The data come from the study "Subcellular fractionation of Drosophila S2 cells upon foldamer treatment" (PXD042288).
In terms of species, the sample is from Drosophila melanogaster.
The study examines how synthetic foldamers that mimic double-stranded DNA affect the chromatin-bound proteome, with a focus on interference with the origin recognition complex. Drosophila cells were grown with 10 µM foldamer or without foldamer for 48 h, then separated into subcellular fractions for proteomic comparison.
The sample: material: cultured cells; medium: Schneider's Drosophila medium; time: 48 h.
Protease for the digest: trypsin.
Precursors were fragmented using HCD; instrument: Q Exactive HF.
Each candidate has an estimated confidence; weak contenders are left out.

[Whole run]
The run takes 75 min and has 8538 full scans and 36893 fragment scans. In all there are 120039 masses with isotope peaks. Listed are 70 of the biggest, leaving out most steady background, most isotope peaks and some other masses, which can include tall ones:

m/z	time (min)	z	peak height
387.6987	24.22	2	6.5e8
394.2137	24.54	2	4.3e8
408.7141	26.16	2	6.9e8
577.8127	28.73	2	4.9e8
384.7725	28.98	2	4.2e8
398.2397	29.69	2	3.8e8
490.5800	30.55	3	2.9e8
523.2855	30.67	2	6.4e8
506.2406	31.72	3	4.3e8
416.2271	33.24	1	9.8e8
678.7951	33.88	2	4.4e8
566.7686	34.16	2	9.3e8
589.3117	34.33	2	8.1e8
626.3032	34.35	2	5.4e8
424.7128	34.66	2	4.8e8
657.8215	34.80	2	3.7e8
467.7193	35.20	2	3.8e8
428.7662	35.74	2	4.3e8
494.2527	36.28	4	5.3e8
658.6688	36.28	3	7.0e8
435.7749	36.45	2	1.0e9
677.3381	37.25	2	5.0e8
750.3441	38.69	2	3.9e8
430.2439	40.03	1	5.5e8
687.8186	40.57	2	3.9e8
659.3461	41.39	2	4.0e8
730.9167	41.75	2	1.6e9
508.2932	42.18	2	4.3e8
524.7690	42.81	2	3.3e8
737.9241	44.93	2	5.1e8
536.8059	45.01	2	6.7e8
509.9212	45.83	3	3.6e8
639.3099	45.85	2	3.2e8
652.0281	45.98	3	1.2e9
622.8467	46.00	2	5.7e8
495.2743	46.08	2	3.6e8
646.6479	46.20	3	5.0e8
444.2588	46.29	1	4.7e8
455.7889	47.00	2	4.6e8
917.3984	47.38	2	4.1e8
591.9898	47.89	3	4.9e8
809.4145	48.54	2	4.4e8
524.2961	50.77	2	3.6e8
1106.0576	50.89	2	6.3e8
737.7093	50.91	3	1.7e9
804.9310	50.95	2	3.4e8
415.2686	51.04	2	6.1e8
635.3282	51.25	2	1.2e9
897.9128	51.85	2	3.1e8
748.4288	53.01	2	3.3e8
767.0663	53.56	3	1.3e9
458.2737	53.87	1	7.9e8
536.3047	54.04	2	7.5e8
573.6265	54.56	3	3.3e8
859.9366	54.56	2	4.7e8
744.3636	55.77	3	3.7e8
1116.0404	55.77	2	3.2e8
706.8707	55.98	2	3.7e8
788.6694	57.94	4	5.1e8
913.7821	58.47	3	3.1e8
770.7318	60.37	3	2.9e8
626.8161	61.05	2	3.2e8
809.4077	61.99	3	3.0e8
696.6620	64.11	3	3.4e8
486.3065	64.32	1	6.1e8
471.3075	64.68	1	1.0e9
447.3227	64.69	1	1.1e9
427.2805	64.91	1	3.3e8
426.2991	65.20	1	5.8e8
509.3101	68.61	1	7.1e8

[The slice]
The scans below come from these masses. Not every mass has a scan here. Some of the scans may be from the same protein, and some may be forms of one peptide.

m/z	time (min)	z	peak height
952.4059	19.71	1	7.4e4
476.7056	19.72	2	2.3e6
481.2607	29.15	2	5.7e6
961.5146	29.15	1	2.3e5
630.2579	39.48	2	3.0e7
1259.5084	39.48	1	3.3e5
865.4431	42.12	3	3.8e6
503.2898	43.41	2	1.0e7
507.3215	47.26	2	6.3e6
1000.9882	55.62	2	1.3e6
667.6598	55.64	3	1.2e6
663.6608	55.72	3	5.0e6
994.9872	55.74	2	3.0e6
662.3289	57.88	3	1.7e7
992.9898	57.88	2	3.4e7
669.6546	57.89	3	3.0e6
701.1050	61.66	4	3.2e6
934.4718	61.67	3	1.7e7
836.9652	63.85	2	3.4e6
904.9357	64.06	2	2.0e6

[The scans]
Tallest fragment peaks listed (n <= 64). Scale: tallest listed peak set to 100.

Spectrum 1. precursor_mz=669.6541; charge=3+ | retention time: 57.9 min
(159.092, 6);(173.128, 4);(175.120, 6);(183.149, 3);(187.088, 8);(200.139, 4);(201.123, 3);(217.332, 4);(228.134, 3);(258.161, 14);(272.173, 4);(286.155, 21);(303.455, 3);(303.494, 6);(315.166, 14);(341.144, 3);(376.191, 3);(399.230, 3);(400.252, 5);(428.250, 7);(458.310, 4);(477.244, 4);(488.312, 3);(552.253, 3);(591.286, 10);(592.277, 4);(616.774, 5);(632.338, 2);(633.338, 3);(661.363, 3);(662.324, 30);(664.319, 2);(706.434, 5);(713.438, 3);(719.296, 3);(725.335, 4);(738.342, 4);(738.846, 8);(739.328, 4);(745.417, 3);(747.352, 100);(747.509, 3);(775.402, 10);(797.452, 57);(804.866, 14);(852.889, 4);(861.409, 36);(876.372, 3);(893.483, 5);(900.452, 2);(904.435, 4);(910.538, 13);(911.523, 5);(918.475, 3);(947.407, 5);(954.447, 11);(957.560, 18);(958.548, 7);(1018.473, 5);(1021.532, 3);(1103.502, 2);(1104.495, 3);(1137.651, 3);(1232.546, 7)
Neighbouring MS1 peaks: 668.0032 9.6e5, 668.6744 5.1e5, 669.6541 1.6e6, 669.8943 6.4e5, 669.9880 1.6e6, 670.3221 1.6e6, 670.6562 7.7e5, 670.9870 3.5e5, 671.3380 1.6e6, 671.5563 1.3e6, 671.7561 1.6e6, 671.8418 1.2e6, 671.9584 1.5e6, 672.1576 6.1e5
Rank 1: VWLDPNEINEIANTNSR + a sodium ion in place of a proton (+21.982 Da) (site open)
Probability correct: 90%
Source protein: Large ribosomal subunit protein eL19 (RpL19, P36241)
Ions assigned:
- 159.09: imm W
- 175.12: y1
- 200.14: int(IN-CO)
- 228.13: int(IN)
- 258.16: a2
- 286.16: b2
- 376.19: y3
- 477.24: y4
- 591.29: y5
- 662.32: y6
- 719.30: int(PNE[+21.9819]INE)
- 738.34: y13-H2O²⁺
- 738.85: y13-NH3²⁺
- 747.35: y13²⁺
- 775.40: y7
- 804.87: y14²⁺
- 852.89: y15-NH3²⁺
- 861.41: y15²⁺
- 876.37: b7
- 904.44: y8
- 954.45: y16²⁺
- 1018.47: y9
- 1103.50: b9
- 1232.55: b10

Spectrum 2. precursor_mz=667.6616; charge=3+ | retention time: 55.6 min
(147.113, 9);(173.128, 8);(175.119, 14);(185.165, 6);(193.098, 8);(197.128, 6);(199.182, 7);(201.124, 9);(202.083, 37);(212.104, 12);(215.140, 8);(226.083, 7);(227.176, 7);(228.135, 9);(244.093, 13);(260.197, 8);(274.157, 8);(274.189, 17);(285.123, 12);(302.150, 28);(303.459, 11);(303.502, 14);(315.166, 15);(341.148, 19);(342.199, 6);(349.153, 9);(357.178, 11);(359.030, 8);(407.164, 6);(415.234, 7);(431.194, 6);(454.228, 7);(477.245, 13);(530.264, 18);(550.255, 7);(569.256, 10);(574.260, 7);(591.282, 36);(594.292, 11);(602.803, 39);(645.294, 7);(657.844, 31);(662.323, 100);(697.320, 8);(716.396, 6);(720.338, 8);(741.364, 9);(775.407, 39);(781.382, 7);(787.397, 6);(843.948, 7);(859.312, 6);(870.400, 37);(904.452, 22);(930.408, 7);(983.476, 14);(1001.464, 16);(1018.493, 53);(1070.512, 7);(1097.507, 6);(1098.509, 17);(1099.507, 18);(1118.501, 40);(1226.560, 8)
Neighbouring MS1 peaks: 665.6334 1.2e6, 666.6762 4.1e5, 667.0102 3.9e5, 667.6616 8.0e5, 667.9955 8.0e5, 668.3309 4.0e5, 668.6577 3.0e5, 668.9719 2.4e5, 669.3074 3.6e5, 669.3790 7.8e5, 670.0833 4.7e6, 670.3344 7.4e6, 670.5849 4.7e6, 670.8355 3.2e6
Against scan 1, this peptide measures about 5.98 Da lighter. The peaks in common include scan 1's y1, y4, y5, y6, y7, y8 and y9. Shifted by that mass: scan 1's b7 to 870.40, b10 to 1226.56.
Rank 1: VW[+15.9949]LDPNEINEIANTNSR
Probability correct: 75%
Source protein: Large ribosomal subunit protein eL19 (RpL19, P36241), if the peptide is right
Ions assigned:
- 175.12: y1
- 202.08: int(NS)
- 212.10: int(PN)
- 226.08: int(NE-H2O)
- 228.14: int(IN)
- 244.09: int(NE)
- 274.16: a2
- 302.15: b2
- 341.15: int(PNE)
- 357.18: int(NEI)
- 415.23: b3
- 431.19: int(W[+15.9949]LD)
- 454.23: int(PNEI)
- 477.25: y4
- 530.26: b4
- 574.26: y5-NH3
- 591.28: y5
- 645.29: y6-NH3
- 662.32: y6
- 697.32: int(PNEINE)
- 741.36: b6
- 775.41: y7
- 870.40: b7
- 904.45: y8
- 983.48: b8
- 1001.46: y9-NH3
- 1018.49: y9
- 1226.56: b10

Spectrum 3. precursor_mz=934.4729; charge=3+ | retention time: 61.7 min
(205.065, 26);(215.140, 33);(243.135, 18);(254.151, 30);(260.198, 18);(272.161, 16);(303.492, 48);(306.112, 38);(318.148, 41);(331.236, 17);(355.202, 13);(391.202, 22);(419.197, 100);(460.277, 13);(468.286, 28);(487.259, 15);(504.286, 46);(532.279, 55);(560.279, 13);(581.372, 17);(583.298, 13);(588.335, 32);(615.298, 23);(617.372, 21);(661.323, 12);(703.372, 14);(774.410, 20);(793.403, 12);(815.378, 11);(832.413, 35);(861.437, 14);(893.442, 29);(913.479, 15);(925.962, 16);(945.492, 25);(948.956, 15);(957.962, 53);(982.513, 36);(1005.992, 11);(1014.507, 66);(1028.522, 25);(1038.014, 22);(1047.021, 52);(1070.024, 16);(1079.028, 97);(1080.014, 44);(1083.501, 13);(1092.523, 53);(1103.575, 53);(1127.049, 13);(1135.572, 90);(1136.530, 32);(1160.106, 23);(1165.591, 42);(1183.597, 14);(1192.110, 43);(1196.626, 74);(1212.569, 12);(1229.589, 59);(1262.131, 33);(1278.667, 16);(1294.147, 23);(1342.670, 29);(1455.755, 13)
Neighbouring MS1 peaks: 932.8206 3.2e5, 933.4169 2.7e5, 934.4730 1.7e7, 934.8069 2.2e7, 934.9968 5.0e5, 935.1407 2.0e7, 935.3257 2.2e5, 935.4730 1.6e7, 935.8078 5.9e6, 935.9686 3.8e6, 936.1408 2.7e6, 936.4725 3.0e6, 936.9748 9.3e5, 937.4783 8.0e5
Rank 1: ITGM[+15.9949]LLEIENSELLHM[+15.9949]IEDQEALK
Probability correct: 99%
Source protein: Polyadenylate-binding protein (pAbp, P21187)
Ions assigned:
- 205.07: int(GM[+15.9949])
- 215.14: b2
- 243.14: int(LE)
- 254.15: b3-H2O
- 260.20: y2
- 272.16: b3
- 306.11: int(TGM[+15.9949])
- 318.15: int(GM[+15.9949]L)
- 331.24: y3
- 391.20: a4
- 419.20: b4
- 460.28: y4
- 468.29: b5-CH4SO
- 504.29: a5
- 532.28: b5
- 581.37: b6-CH4SO
- 583.30: y10-CH4SO²⁺
- 588.34: y5
- 615.30: y10²⁺
- 703.37: y6
- 774.41: b7
- 815.38: y7-NH3
- 832.41: y7
- 861.44: y15-CH4SO²⁺
- 893.44: y15²⁺
- 925.96: y16-CH4SO²⁺
- 945.49: y8
- 948.96: y16-H2O²⁺
- 957.96: y16²⁺
- 982.51: y17-CH4SO²⁺
- 1005.99: y17-NH3²⁺
- 1014.51: y17²⁺
- 1047.02: y18-CH4SO²⁺
- 1070.02: y18-H2O²⁺
- 1079.03: y18²⁺
- 1092.52: y9
- 1103.58: y19-CH4SO²⁺
- 1127.05: y19-NH3²⁺
- 1135.57: y19²⁺
- 1160.11: y20-CH4SO²⁺
- 1165.59: y10-CH4SO
- 1183.60: y20-NH3²⁺
- 1192.11: y20²⁺
- 1212.57: y10-NH3
- 1229.59: y10
- 1278.67: y11-CH4SO
- 1294.15: y22²⁺
- 1342.67: y11
- 1455.76: y12

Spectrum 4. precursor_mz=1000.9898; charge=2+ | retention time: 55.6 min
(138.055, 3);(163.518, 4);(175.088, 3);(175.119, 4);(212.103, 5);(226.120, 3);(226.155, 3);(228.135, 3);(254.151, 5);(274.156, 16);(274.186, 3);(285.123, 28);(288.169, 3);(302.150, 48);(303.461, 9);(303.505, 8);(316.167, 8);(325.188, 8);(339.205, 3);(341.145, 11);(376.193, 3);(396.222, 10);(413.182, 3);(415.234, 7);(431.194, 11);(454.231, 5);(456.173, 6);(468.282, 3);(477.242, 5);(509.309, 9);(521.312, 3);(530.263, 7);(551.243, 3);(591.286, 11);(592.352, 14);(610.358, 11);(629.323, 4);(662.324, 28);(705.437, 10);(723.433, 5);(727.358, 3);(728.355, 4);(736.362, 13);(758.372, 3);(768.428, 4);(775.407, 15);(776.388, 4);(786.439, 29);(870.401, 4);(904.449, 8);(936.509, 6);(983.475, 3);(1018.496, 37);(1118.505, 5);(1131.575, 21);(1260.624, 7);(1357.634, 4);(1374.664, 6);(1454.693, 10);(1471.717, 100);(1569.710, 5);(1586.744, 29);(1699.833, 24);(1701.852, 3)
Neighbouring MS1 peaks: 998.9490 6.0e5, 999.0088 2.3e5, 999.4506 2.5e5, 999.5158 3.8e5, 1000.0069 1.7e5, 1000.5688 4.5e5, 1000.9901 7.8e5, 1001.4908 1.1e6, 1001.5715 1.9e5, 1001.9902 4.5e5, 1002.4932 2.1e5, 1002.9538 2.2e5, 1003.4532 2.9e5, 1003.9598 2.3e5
Against scan 1, this peptide measures about 5.98 Da lighter. Recurring here: scan 1's y1, y3, y4, y5, y6, y7 and y8. Moved by the same mass: that scan's b7 to 870.40.
Rank 1: VW[+15.9949]LDPNEINEIANTNSR
Probability correct: 75%
Source protein: Large ribosomal subunit protein eL19 (RpL19, P36241), if the peptide is right
Ions assigned:
- 175.12: y1
- 212.10: int(PN)
- 228.14: int(IN)
- 274.16: a2
- 288.17: int(W[+15.9949]L-CO)
- 302.15: b2
- 316.17: int(W[+15.9949]L)
- 341.15: int(PNE)
- 376.19: y3
- 415.23: b3
- 431.19: int(W[+15.9949]LD)
- 454.23: int(PNEI)
- 456.17: int(DPNE)
- 477.24: y4
- 530.26: b4
- 591.29: y5
- 662.32: y6
- 727.36: y13-H2O²⁺
- 736.36: y13²⁺
- 758.37: y7-NH3
- 775.41: y7
- 870.40: b7
- 904.45: y8
- 983.48: b8
- 1018.50: y9
- 1131.58: y10
- 1260.62: y11
- 1357.63: y12-NH3
- 1374.66: y12
- 1454.69: y13-NH3
- 1471.72: y13
- 1569.71: y14-NH3
- 1586.74: y14
- 1699.83: y15

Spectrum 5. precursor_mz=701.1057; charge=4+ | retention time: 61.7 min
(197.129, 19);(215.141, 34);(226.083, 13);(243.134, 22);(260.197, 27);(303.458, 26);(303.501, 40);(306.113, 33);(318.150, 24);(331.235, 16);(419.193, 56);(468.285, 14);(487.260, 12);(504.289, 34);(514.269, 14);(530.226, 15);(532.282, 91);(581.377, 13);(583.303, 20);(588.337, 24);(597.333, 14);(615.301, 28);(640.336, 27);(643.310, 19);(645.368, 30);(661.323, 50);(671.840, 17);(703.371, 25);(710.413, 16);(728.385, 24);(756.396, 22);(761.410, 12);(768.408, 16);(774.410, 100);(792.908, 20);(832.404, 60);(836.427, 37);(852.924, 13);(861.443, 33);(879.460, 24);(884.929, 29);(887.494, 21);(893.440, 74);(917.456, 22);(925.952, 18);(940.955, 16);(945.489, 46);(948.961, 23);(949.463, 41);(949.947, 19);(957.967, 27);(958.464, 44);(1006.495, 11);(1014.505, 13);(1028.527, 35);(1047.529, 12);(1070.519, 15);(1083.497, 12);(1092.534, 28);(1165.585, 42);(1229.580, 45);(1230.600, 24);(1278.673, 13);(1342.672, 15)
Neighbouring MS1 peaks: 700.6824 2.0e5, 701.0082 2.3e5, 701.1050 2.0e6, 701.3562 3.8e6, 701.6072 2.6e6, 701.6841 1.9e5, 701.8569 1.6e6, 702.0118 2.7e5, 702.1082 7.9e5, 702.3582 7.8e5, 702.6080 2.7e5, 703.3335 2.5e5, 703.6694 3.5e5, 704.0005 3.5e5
The same neutral mass as scan 3, in a different charge state and at about the same time. Shared peaks include that scan's y8, y9, y10, y10²⁺, y11, y15²⁺, y16²⁺ and y17²⁺.
Rank 1: ITGM[+15.9949]LLEIENSELLHM[+15.9949]IEDQEALK
Probability correct: 99%
Source protein: Polyadenylate-binding protein (pAbp, P21187)
Ions assigned:
- 197.13: b2-H2O
- 215.14: b2
- 243.13: int(LE)
- 260.20: y2
- 306.11: int(TGM[+15.9949])
- 318.15: int(GM[+15.9949]L)
- 331.24: y3
- 419.19: b4
- 468.29: b5-CH4SO
- 504.29: a5
- 514.27: b5-H2O
- 532.28: b5
- 588.34: y5
- 615.30: y10²⁺
- 645.37: b6
- 671.84: y11²⁺
- 703.37: y6
- 710.41: b7-CH4SO
- 728.39: y12²⁺
- 756.40: b7-H2O
- 774.41: b7
- 792.91: y13²⁺
- 832.40: y7
- 836.43: y14²⁺
- 861.44: y15-CH4SO²⁺
- 884.93: y15-NH3²⁺
- 887.49: b8
- 893.44: y15²⁺
- 945.49: y8
- 948.96: y16-H2O²⁺
- 949.46: y16-NH3²⁺
- 957.97: y16²⁺
- 958.46: y16²⁺ isotope
- 1014.51: y17²⁺
- 1028.53: y9-CH4SO
- 1070.52: y18-NH3²⁺
- 1092.53: y9
- 1165.59: y10-CH4SO
- 1229.58: y10
- 1278.67: y11-CH4SO
- 1342.67: y11

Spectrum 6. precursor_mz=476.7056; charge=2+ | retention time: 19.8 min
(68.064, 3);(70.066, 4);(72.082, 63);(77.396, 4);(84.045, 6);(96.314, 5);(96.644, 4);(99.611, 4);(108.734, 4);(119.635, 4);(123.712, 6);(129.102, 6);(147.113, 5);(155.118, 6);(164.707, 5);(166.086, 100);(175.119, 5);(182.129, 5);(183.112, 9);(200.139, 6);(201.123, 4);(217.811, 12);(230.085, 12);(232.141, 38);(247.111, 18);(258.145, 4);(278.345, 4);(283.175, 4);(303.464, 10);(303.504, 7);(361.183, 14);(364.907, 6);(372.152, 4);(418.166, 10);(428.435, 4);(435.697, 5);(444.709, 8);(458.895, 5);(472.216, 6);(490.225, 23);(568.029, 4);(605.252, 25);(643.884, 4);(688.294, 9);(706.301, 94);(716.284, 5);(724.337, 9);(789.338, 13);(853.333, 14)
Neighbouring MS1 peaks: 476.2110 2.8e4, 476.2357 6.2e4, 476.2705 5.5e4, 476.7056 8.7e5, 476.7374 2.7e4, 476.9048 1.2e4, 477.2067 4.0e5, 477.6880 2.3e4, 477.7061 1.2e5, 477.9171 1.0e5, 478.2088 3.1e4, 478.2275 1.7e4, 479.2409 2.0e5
Rank 1: VM[+15.9949]TDEEGR
Probability correct: 99%
Source protein: Polyadenylate-binding protein (pAbp, P21187)
Ions assigned:
- 72.08: imm V
- 84.05: imm E-H2O
- 175.12: y1
- 183.11: b2-CH4SO
- 232.14: y2
- 247.11: b2
- 361.18: y3
- 418.17: y7-H2O²⁺
- 444.71: precursor-CH4SO²⁺
- 472.22: y4-H2O
- 490.23: y4
- 605.25: y5
- 688.29: y6-H2O
- 706.30: y6
- 789.34: y7-CH4SO
- 853.33: y7

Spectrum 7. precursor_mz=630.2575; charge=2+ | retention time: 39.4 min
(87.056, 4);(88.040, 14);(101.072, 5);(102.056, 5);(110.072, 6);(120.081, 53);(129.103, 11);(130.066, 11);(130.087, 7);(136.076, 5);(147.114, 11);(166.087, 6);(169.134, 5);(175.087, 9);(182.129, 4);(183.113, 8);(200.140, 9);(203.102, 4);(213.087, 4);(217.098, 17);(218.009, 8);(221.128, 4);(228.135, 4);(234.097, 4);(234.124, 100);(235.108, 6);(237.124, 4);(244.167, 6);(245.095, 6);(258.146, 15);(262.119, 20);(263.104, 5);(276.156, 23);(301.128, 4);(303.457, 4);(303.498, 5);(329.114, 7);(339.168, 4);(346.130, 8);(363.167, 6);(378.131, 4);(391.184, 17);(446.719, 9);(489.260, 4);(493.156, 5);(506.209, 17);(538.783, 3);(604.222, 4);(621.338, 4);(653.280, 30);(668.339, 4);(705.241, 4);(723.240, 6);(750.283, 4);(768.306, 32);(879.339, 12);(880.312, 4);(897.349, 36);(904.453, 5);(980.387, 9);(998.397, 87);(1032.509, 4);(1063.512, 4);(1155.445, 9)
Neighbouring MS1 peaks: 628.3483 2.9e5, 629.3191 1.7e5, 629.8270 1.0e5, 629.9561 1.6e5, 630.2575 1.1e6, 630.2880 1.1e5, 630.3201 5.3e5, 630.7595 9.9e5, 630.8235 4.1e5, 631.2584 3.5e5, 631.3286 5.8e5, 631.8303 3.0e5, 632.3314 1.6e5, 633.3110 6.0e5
Rank 1: NFTEDFDDEK
Probability correct: 99%
Source protein: Polyadenylate-binding protein (pAbp, P21187)
Ions assigned:
- 87.06: a1
- 88.04: imm D
- 102.06: imm E
- 120.08: imm F
- 129.10: y1-H2O
- 130.09: y1-NH3
- 147.11: y1
- 234.12: a2
- 235.11: int(DF-CO)
- 245.10: b2-NH3
- 258.15: y2-H2O
- 262.12: b2
- 263.10: int(DF)
- 276.16: y2
- 363.17: b3
- 378.13: int(DFD)
- 391.18: y3
- 493.16: int(DFDD)
- 506.21: y4
- 653.28: y5
- 768.31: y6
- 879.34: y7-H2O
- 897.35: y7
- 980.39: y8-H2O
- 998.40: y8

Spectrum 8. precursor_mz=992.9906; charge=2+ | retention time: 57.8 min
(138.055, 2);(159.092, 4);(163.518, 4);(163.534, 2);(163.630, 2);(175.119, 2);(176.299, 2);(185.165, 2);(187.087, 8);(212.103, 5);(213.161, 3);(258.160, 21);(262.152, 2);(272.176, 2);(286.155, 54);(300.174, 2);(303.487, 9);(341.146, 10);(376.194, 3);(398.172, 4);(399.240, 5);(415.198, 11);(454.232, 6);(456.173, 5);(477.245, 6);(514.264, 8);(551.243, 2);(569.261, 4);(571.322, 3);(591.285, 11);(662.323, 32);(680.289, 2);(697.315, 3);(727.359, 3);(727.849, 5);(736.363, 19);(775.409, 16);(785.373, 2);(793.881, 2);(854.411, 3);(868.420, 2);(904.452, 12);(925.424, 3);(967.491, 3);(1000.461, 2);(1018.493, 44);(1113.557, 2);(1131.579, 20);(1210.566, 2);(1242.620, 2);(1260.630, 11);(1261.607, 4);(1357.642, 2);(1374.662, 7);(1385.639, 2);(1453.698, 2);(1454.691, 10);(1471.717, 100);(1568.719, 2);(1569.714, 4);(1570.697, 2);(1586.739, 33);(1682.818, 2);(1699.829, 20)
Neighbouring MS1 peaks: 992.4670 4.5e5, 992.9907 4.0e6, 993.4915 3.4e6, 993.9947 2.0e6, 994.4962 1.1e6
Relative to scan 1, the neutral mass is about 21.97 Da lighter. Shared peaks include scan 1's y1, y3, y4, y5, y6, y7, y8 and y9. Moved by the same mass, divided by the ion's charge: that scan's b7 to 854.41, b10 to 1210.57, y13²⁺ to 736.36, y14²⁺ to 793.88.
Rank 1: VWLDPNEINEIANTNSR
Probability correct: 99%
Source protein: Large ribosomal subunit protein eL19 (RpL19, P36241)
Ions assigned:
- 159.09: imm W
- 175.12: y1
- 212.10: int(PN)
- 258.16: a2
- 262.15: y2
- 272.18: int(WL-CO)
- 286.16: b2
- 300.17: int(WL)
- 341.15: int(PNE)
- 376.19: y3
- 399.24: b3
- 415.20: int(WLD)
- 454.23: int(PNEI)
- 456.17: int(DPNE)
- 477.25: y4
- 514.26: b4
- 591.29: y5
- 662.32: y6
- 697.32: int(PNEINE)
- 727.36: y13-H2O²⁺
- 727.85: y13-NH3²⁺
- 736.36: y13²⁺
- 775.41: y7
- 793.88: y14²⁺
- 854.41: b7
- 904.45: y8
- 967.49: b8
- 1018.49: y9
- 1113.56: y10-H2O
- 1131.58: y10
- 1210.57: b10
- 1242.62: y11-H2O
- 1260.63: y11
- 1357.64: y12-NH3
- 1374.66: y12
- 1453.70: y13-H2O
- 1454.69: y13-NH3
- 1471.72: y13
- 1568.72: y14-H2O
- 1569.71: y14-NH3
- 1586.74: y14
- 1682.82: y15-NH3
- 1699.83: y15

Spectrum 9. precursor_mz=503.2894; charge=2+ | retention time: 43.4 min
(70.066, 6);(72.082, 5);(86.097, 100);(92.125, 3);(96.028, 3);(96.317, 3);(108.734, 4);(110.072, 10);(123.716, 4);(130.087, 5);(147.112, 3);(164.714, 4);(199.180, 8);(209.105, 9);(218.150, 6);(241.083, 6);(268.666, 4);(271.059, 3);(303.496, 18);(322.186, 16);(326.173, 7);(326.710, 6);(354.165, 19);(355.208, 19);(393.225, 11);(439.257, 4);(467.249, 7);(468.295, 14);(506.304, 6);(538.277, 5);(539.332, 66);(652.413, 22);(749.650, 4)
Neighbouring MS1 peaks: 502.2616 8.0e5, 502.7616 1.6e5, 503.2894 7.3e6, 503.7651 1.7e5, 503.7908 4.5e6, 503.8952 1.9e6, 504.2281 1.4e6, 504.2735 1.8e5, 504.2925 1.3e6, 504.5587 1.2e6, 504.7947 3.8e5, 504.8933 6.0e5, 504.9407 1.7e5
Rank 1: [-17.0265]-QELIALHAK
Probability correct: 99%
Source protein: Large ribosomal subunit protein eL19 (RpL19, P36241)
Ions assigned:
- 86.10: imm L/I
- 110.07: imm H
- 130.09: y1-NH3
- 147.11: y1
- 209.11: int(HA)
- 218.15: y2
- 241.08: b2
- 322.19: int(ALH)
- 326.17: a3
- 326.71: y6²⁺
- 354.17: b3
- 355.21: y3
- 393.23: int(ALHA)
- 439.26: y8-NH3²⁺
- 467.25: b4
- 468.30: y4
- 539.33: y5
- 652.41: y6

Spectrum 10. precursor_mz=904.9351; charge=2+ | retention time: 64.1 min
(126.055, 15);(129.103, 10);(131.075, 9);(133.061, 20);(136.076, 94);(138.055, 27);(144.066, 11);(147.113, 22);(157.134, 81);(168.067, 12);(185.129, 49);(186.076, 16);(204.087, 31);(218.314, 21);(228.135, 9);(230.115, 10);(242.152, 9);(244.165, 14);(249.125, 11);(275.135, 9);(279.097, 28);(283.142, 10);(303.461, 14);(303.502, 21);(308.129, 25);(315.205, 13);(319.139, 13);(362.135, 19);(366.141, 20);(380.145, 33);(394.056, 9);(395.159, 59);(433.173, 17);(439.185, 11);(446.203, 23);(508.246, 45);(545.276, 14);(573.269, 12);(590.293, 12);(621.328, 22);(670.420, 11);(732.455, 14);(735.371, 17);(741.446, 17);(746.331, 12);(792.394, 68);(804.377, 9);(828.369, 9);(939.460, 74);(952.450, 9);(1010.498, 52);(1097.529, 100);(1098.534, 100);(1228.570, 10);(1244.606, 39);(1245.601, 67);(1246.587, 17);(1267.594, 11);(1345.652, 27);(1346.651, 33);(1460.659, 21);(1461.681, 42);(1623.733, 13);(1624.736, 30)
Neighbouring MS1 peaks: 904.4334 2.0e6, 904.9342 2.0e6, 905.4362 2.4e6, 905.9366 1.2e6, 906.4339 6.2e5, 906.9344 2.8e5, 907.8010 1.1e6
Rank 1: AIYDTFSAFGNILSC[+58.0055]K picked at isotope +1
Probability correct: 90%
Source protein: Polyadenylate-binding protein (pAbp, P21187)
Ions assigned:
- 129.10: y1-H2O
- 136.08: imm Y
- 147.11: y1
- 157.13: a2
- 185.13: b2
- 228.14: int(NI)
- 249.13: int(TF)
- 279.10: int(YD)
- 308.13: y2
- 319.14: int(FGN)
- 362.14: int(LSC[+58.0055])
- 380.15: int(YDT)
- 395.16: y3
- 508.25: y4
- 621.33: y5
- 735.37: y6
- 792.39: y7
- 939.46: y8
- 1010.50: y9
- 1097.53: y10
- 1098.53: y10 isotope
- 1244.61: y11
- 1245.60: y11 isotope
- 1345.65: y12
- 1346.65: y12 isotope
- 1460.66: y13
- 1623.73: y14
- 1624.74: y14 isotope

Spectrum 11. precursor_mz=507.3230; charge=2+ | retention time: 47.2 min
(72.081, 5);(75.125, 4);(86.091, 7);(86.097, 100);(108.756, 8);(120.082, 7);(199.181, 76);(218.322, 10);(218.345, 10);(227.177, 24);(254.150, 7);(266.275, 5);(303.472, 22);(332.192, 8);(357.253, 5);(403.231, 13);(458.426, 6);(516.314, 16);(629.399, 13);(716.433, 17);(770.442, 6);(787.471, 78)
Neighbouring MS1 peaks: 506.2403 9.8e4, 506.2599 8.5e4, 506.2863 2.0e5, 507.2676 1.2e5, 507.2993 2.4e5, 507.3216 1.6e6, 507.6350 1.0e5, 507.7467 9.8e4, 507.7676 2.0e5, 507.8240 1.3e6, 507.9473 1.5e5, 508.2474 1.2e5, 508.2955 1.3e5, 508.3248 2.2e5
Rank 1: LIASLLANAK
Probability correct: 99%
Source protein: Polyadenylate-binding protein (pAbp, P21187)
Ions assigned:
- 86.10: imm L/I
- 199.18: a2
- 227.18: b2
- 332.19: y3
- 403.23: y4
- 516.31: y5
- 629.40: y6
- 716.43: y7
- 770.44: y8-NH3
- 787.47: y8

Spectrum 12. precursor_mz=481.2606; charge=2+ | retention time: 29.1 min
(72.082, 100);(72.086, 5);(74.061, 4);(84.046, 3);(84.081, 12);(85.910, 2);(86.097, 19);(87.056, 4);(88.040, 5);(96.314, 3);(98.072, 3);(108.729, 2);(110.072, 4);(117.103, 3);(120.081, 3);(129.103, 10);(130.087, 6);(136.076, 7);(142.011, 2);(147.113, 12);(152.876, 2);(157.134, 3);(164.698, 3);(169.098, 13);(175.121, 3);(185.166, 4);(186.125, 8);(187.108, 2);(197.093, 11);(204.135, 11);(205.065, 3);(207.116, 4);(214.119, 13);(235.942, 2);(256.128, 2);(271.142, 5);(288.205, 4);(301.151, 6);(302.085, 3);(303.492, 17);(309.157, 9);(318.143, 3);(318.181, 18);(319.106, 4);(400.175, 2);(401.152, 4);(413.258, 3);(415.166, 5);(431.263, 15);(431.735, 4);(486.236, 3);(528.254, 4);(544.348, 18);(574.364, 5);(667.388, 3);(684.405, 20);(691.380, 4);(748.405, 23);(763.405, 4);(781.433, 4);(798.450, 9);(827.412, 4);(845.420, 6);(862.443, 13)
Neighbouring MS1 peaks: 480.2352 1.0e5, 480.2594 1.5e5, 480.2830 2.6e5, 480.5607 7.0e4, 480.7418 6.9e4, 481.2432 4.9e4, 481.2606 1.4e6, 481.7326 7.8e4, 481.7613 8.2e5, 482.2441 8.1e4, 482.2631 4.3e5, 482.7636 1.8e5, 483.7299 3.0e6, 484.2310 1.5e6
Rank 1: VNGM[+15.9949]LLNGK
Probability correct: 99%
Source protein: Polyadenylate-binding protein (pAbp, P21187)
Ions assigned:
- 72.08: imm V
- 84.08: imm K-NH3
- 86.10: imm L/I
- 87.06: imm N
- 129.10: y1-H2O
- 130.09: y1-NH3
- 147.11: y1
- 186.13: a2
- 187.11: y2-NH3
- 197.09: b2-NH3
- 204.14: y2
- 205.07: int(GM[+15.9949])
- 214.12: b2
- 271.14: b3
- 301.15: y3-NH3
- 318.18: y3
- 319.11: int(NGM[+15.9949])
- 401.15: b4-NH3
- 431.26: y4
- 544.35: y5
- 684.41: y7-CH4SO
- 691.38: y6
- 748.41: y7
- 798.45: y8-CH4SO
- 845.42: y8-NH3
- 862.44: y8

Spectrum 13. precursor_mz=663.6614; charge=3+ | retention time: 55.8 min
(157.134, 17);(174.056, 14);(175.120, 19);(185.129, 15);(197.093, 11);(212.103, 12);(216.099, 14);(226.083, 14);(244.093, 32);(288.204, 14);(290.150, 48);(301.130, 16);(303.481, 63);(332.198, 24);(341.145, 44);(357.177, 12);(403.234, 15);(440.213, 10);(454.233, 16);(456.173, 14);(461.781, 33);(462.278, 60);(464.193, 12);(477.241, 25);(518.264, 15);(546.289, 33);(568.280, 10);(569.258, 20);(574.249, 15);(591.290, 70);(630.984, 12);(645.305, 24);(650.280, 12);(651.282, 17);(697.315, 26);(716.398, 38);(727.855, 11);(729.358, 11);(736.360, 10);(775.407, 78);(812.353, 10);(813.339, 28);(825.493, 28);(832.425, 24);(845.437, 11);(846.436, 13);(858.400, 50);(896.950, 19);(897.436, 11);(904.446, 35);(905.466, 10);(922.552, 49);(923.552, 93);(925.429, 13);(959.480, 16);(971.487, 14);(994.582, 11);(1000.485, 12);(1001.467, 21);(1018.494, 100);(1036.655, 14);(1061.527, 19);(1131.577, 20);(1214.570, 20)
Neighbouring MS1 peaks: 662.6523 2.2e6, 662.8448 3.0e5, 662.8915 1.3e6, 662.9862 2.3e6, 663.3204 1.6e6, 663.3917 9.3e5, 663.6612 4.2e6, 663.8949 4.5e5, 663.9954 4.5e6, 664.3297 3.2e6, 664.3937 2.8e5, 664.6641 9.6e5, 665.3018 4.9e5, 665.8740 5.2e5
Compared with scan 8, the neutral mass is about 4.00 Da heavier. Shared peaks include scan 8's y1, y4, y5, y7, y8, y9, y10 and y13²⁺. Shifted by that mass: that scan's b2 to 290.15, b3 to 403.23, b4 to 518.26, b7 to 858.40, b8 to 971.49.
Rank 1: VW[+3.9949]LDPNEINEIANTNSR
Probability correct: 90%
Source protein: Large ribosomal subunit protein eL19 (RpL19, P36241)
Ions assigned:
- 175.12: y1
- 290.15: b2
- 341.15: int(PNE)
- 357.18: int(NEI)
- 403.23: b3
- 440.21: int(LDPN)
- 454.23: int(PNEI)
- 456.17: int(DPNE)
- 477.24: y4
- 518.26: b4
- 591.29: y5
- 697.32: int(PNEINE)
- 727.86: y13-NH3²⁺
- 729.36: b6
- 736.36: y13²⁺
- 775.41: y7
- 858.40: b7
- 904.45: y8
- 971.49: b8
- 1000.49: y9-H2O
- 1001.47: y9-NH3
- 1018.49: y9
- 1131.58: y10
- 1214.57: b10

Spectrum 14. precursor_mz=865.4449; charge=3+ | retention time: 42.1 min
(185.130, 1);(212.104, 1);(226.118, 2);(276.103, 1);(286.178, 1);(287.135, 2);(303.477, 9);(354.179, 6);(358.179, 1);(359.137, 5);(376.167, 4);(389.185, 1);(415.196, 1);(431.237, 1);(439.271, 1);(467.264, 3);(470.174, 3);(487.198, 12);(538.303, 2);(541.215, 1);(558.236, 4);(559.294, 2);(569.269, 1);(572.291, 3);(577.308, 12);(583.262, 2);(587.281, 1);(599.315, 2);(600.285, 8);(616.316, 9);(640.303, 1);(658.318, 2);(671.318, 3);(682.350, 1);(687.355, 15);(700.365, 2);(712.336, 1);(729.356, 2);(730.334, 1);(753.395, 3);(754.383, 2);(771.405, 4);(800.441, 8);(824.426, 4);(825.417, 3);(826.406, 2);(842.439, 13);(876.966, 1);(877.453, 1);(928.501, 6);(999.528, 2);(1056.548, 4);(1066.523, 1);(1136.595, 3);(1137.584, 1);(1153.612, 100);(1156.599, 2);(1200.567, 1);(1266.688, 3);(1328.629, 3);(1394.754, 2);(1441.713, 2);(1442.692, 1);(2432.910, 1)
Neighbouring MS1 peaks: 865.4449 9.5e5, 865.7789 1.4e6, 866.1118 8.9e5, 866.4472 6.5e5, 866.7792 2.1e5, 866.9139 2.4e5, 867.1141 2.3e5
Rank 1: AITGQQTAAPNM[+15.9949]QIPGAQIAGGAQQR
Probability correct: 99%
Source protein: Polyadenylate-binding protein (pAbp, P21187)
Ions assigned:
- 185.13: b2
- 212.10: int(PN)
- 226.12: int(PGA)
- 276.10: int(M[+15.9949]Q)
- 286.18: b3
- 287.14: int(TGQ)
- 354.18: int(AAPN)
- 359.14: int(PNM[+15.9949])
- 389.19: int(M[+15.9949]QI)
- 415.20: int(TGQQ)
- 431.24: y3
- 467.26: int(PGAQI)
- 487.20: int(PNM[+15.9949]Q)
- 538.30: int(PGAQIA)
- 559.29: y5
- 577.31: y12²⁺
- 599.32: b6
- 600.29: int(PNM[+15.9949]QI)
- 616.32: y6
- 682.35: b7-H2O
- 687.36: y7
- 700.37: b7
- 753.40: b8-H2O
- 754.38: b8-NH3
- 771.41: b8
- 800.44: y8
- 824.43: b9-H2O
- 825.42: b9-NH3
- 842.44: b9
- 928.50: y9
- 999.53: y10
- 1056.55: y11
- 1136.60: y12-NH3
- 1153.61: y12
- 1200.57: b12
- 1266.69: y13
- 1328.63: b13
- 1394.75: y14
- 1441.71: b14

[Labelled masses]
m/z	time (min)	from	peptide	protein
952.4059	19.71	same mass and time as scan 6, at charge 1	VM[+15.9949]TDEEGR	pAbp
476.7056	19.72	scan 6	VM[+15.9949]TDEEGR	pAbp
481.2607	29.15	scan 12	VNGM[+15.9949]LLNGK	pAbp
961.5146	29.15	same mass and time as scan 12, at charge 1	VNGM[+15.9949]LLNGK	pAbp
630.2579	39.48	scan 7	NFTEDFDDEK	pAbp
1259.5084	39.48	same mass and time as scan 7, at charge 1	NFTEDFDDEK	pAbp
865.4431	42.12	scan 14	AITGQQTAAPNM[+15.9949]QIPGAQIAGGAQQR	pAbp
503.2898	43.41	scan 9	[-17.0265]-QELIALHAK	RpL19
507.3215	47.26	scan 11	LIASLLANAK	pAbp
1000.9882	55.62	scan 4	VW[+15.9949]LDPNEINEIANTNSR (uncertain)	RpL19, if the peptide is right
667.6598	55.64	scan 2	VW[+15.9949]LDPNEINEIANTNSR (uncertain)	RpL19, if the peptide is right
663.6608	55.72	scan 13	VW[+3.9949]LDPNEINEIANTNSR	RpL19
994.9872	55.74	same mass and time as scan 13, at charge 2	VW[+3.9949]LDPNEINEIANTNSR	RpL19
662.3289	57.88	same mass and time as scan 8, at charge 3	VWLDPNEINEIANTNSR	RpL19
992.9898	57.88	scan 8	VWLDPNEINEIANTNSR	RpL19
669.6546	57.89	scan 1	VWLDPNEINEIANTNSR with a sodium ion in place of a proton (+21.982 Da); the site is not settled	RpL19
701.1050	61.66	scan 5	ITGM[+15.9949]LLEIENSELLHM[+15.9949]IEDQEALK	pAbp
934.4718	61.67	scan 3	ITGM[+15.9949]LLEIENSELLHM[+15.9949]IEDQEALK	pAbp
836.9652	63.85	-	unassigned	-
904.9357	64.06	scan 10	AIYDTFSAFGNILSC[+58.0055]K picked at isotope +1	pAbp

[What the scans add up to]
- Scans 1, 8, 9 and 13: 2 peptides of Large ribosomal subunit protein eL19 (RpL19, P36241). These scans cover residues 22-38 and 182-190 of its 203 residues. Scans 2 and 4 may belong here too.
- Scans 3, 5, 6, 7, 10, 11, 12 and 14: 7 peptides of Polyadenylate-binding protein (pAbp, P21187). These scans cover residues 105-120, 150-158, 189-198, 318-325, 494-519, 555-564 and 591-614 of its 634 residues.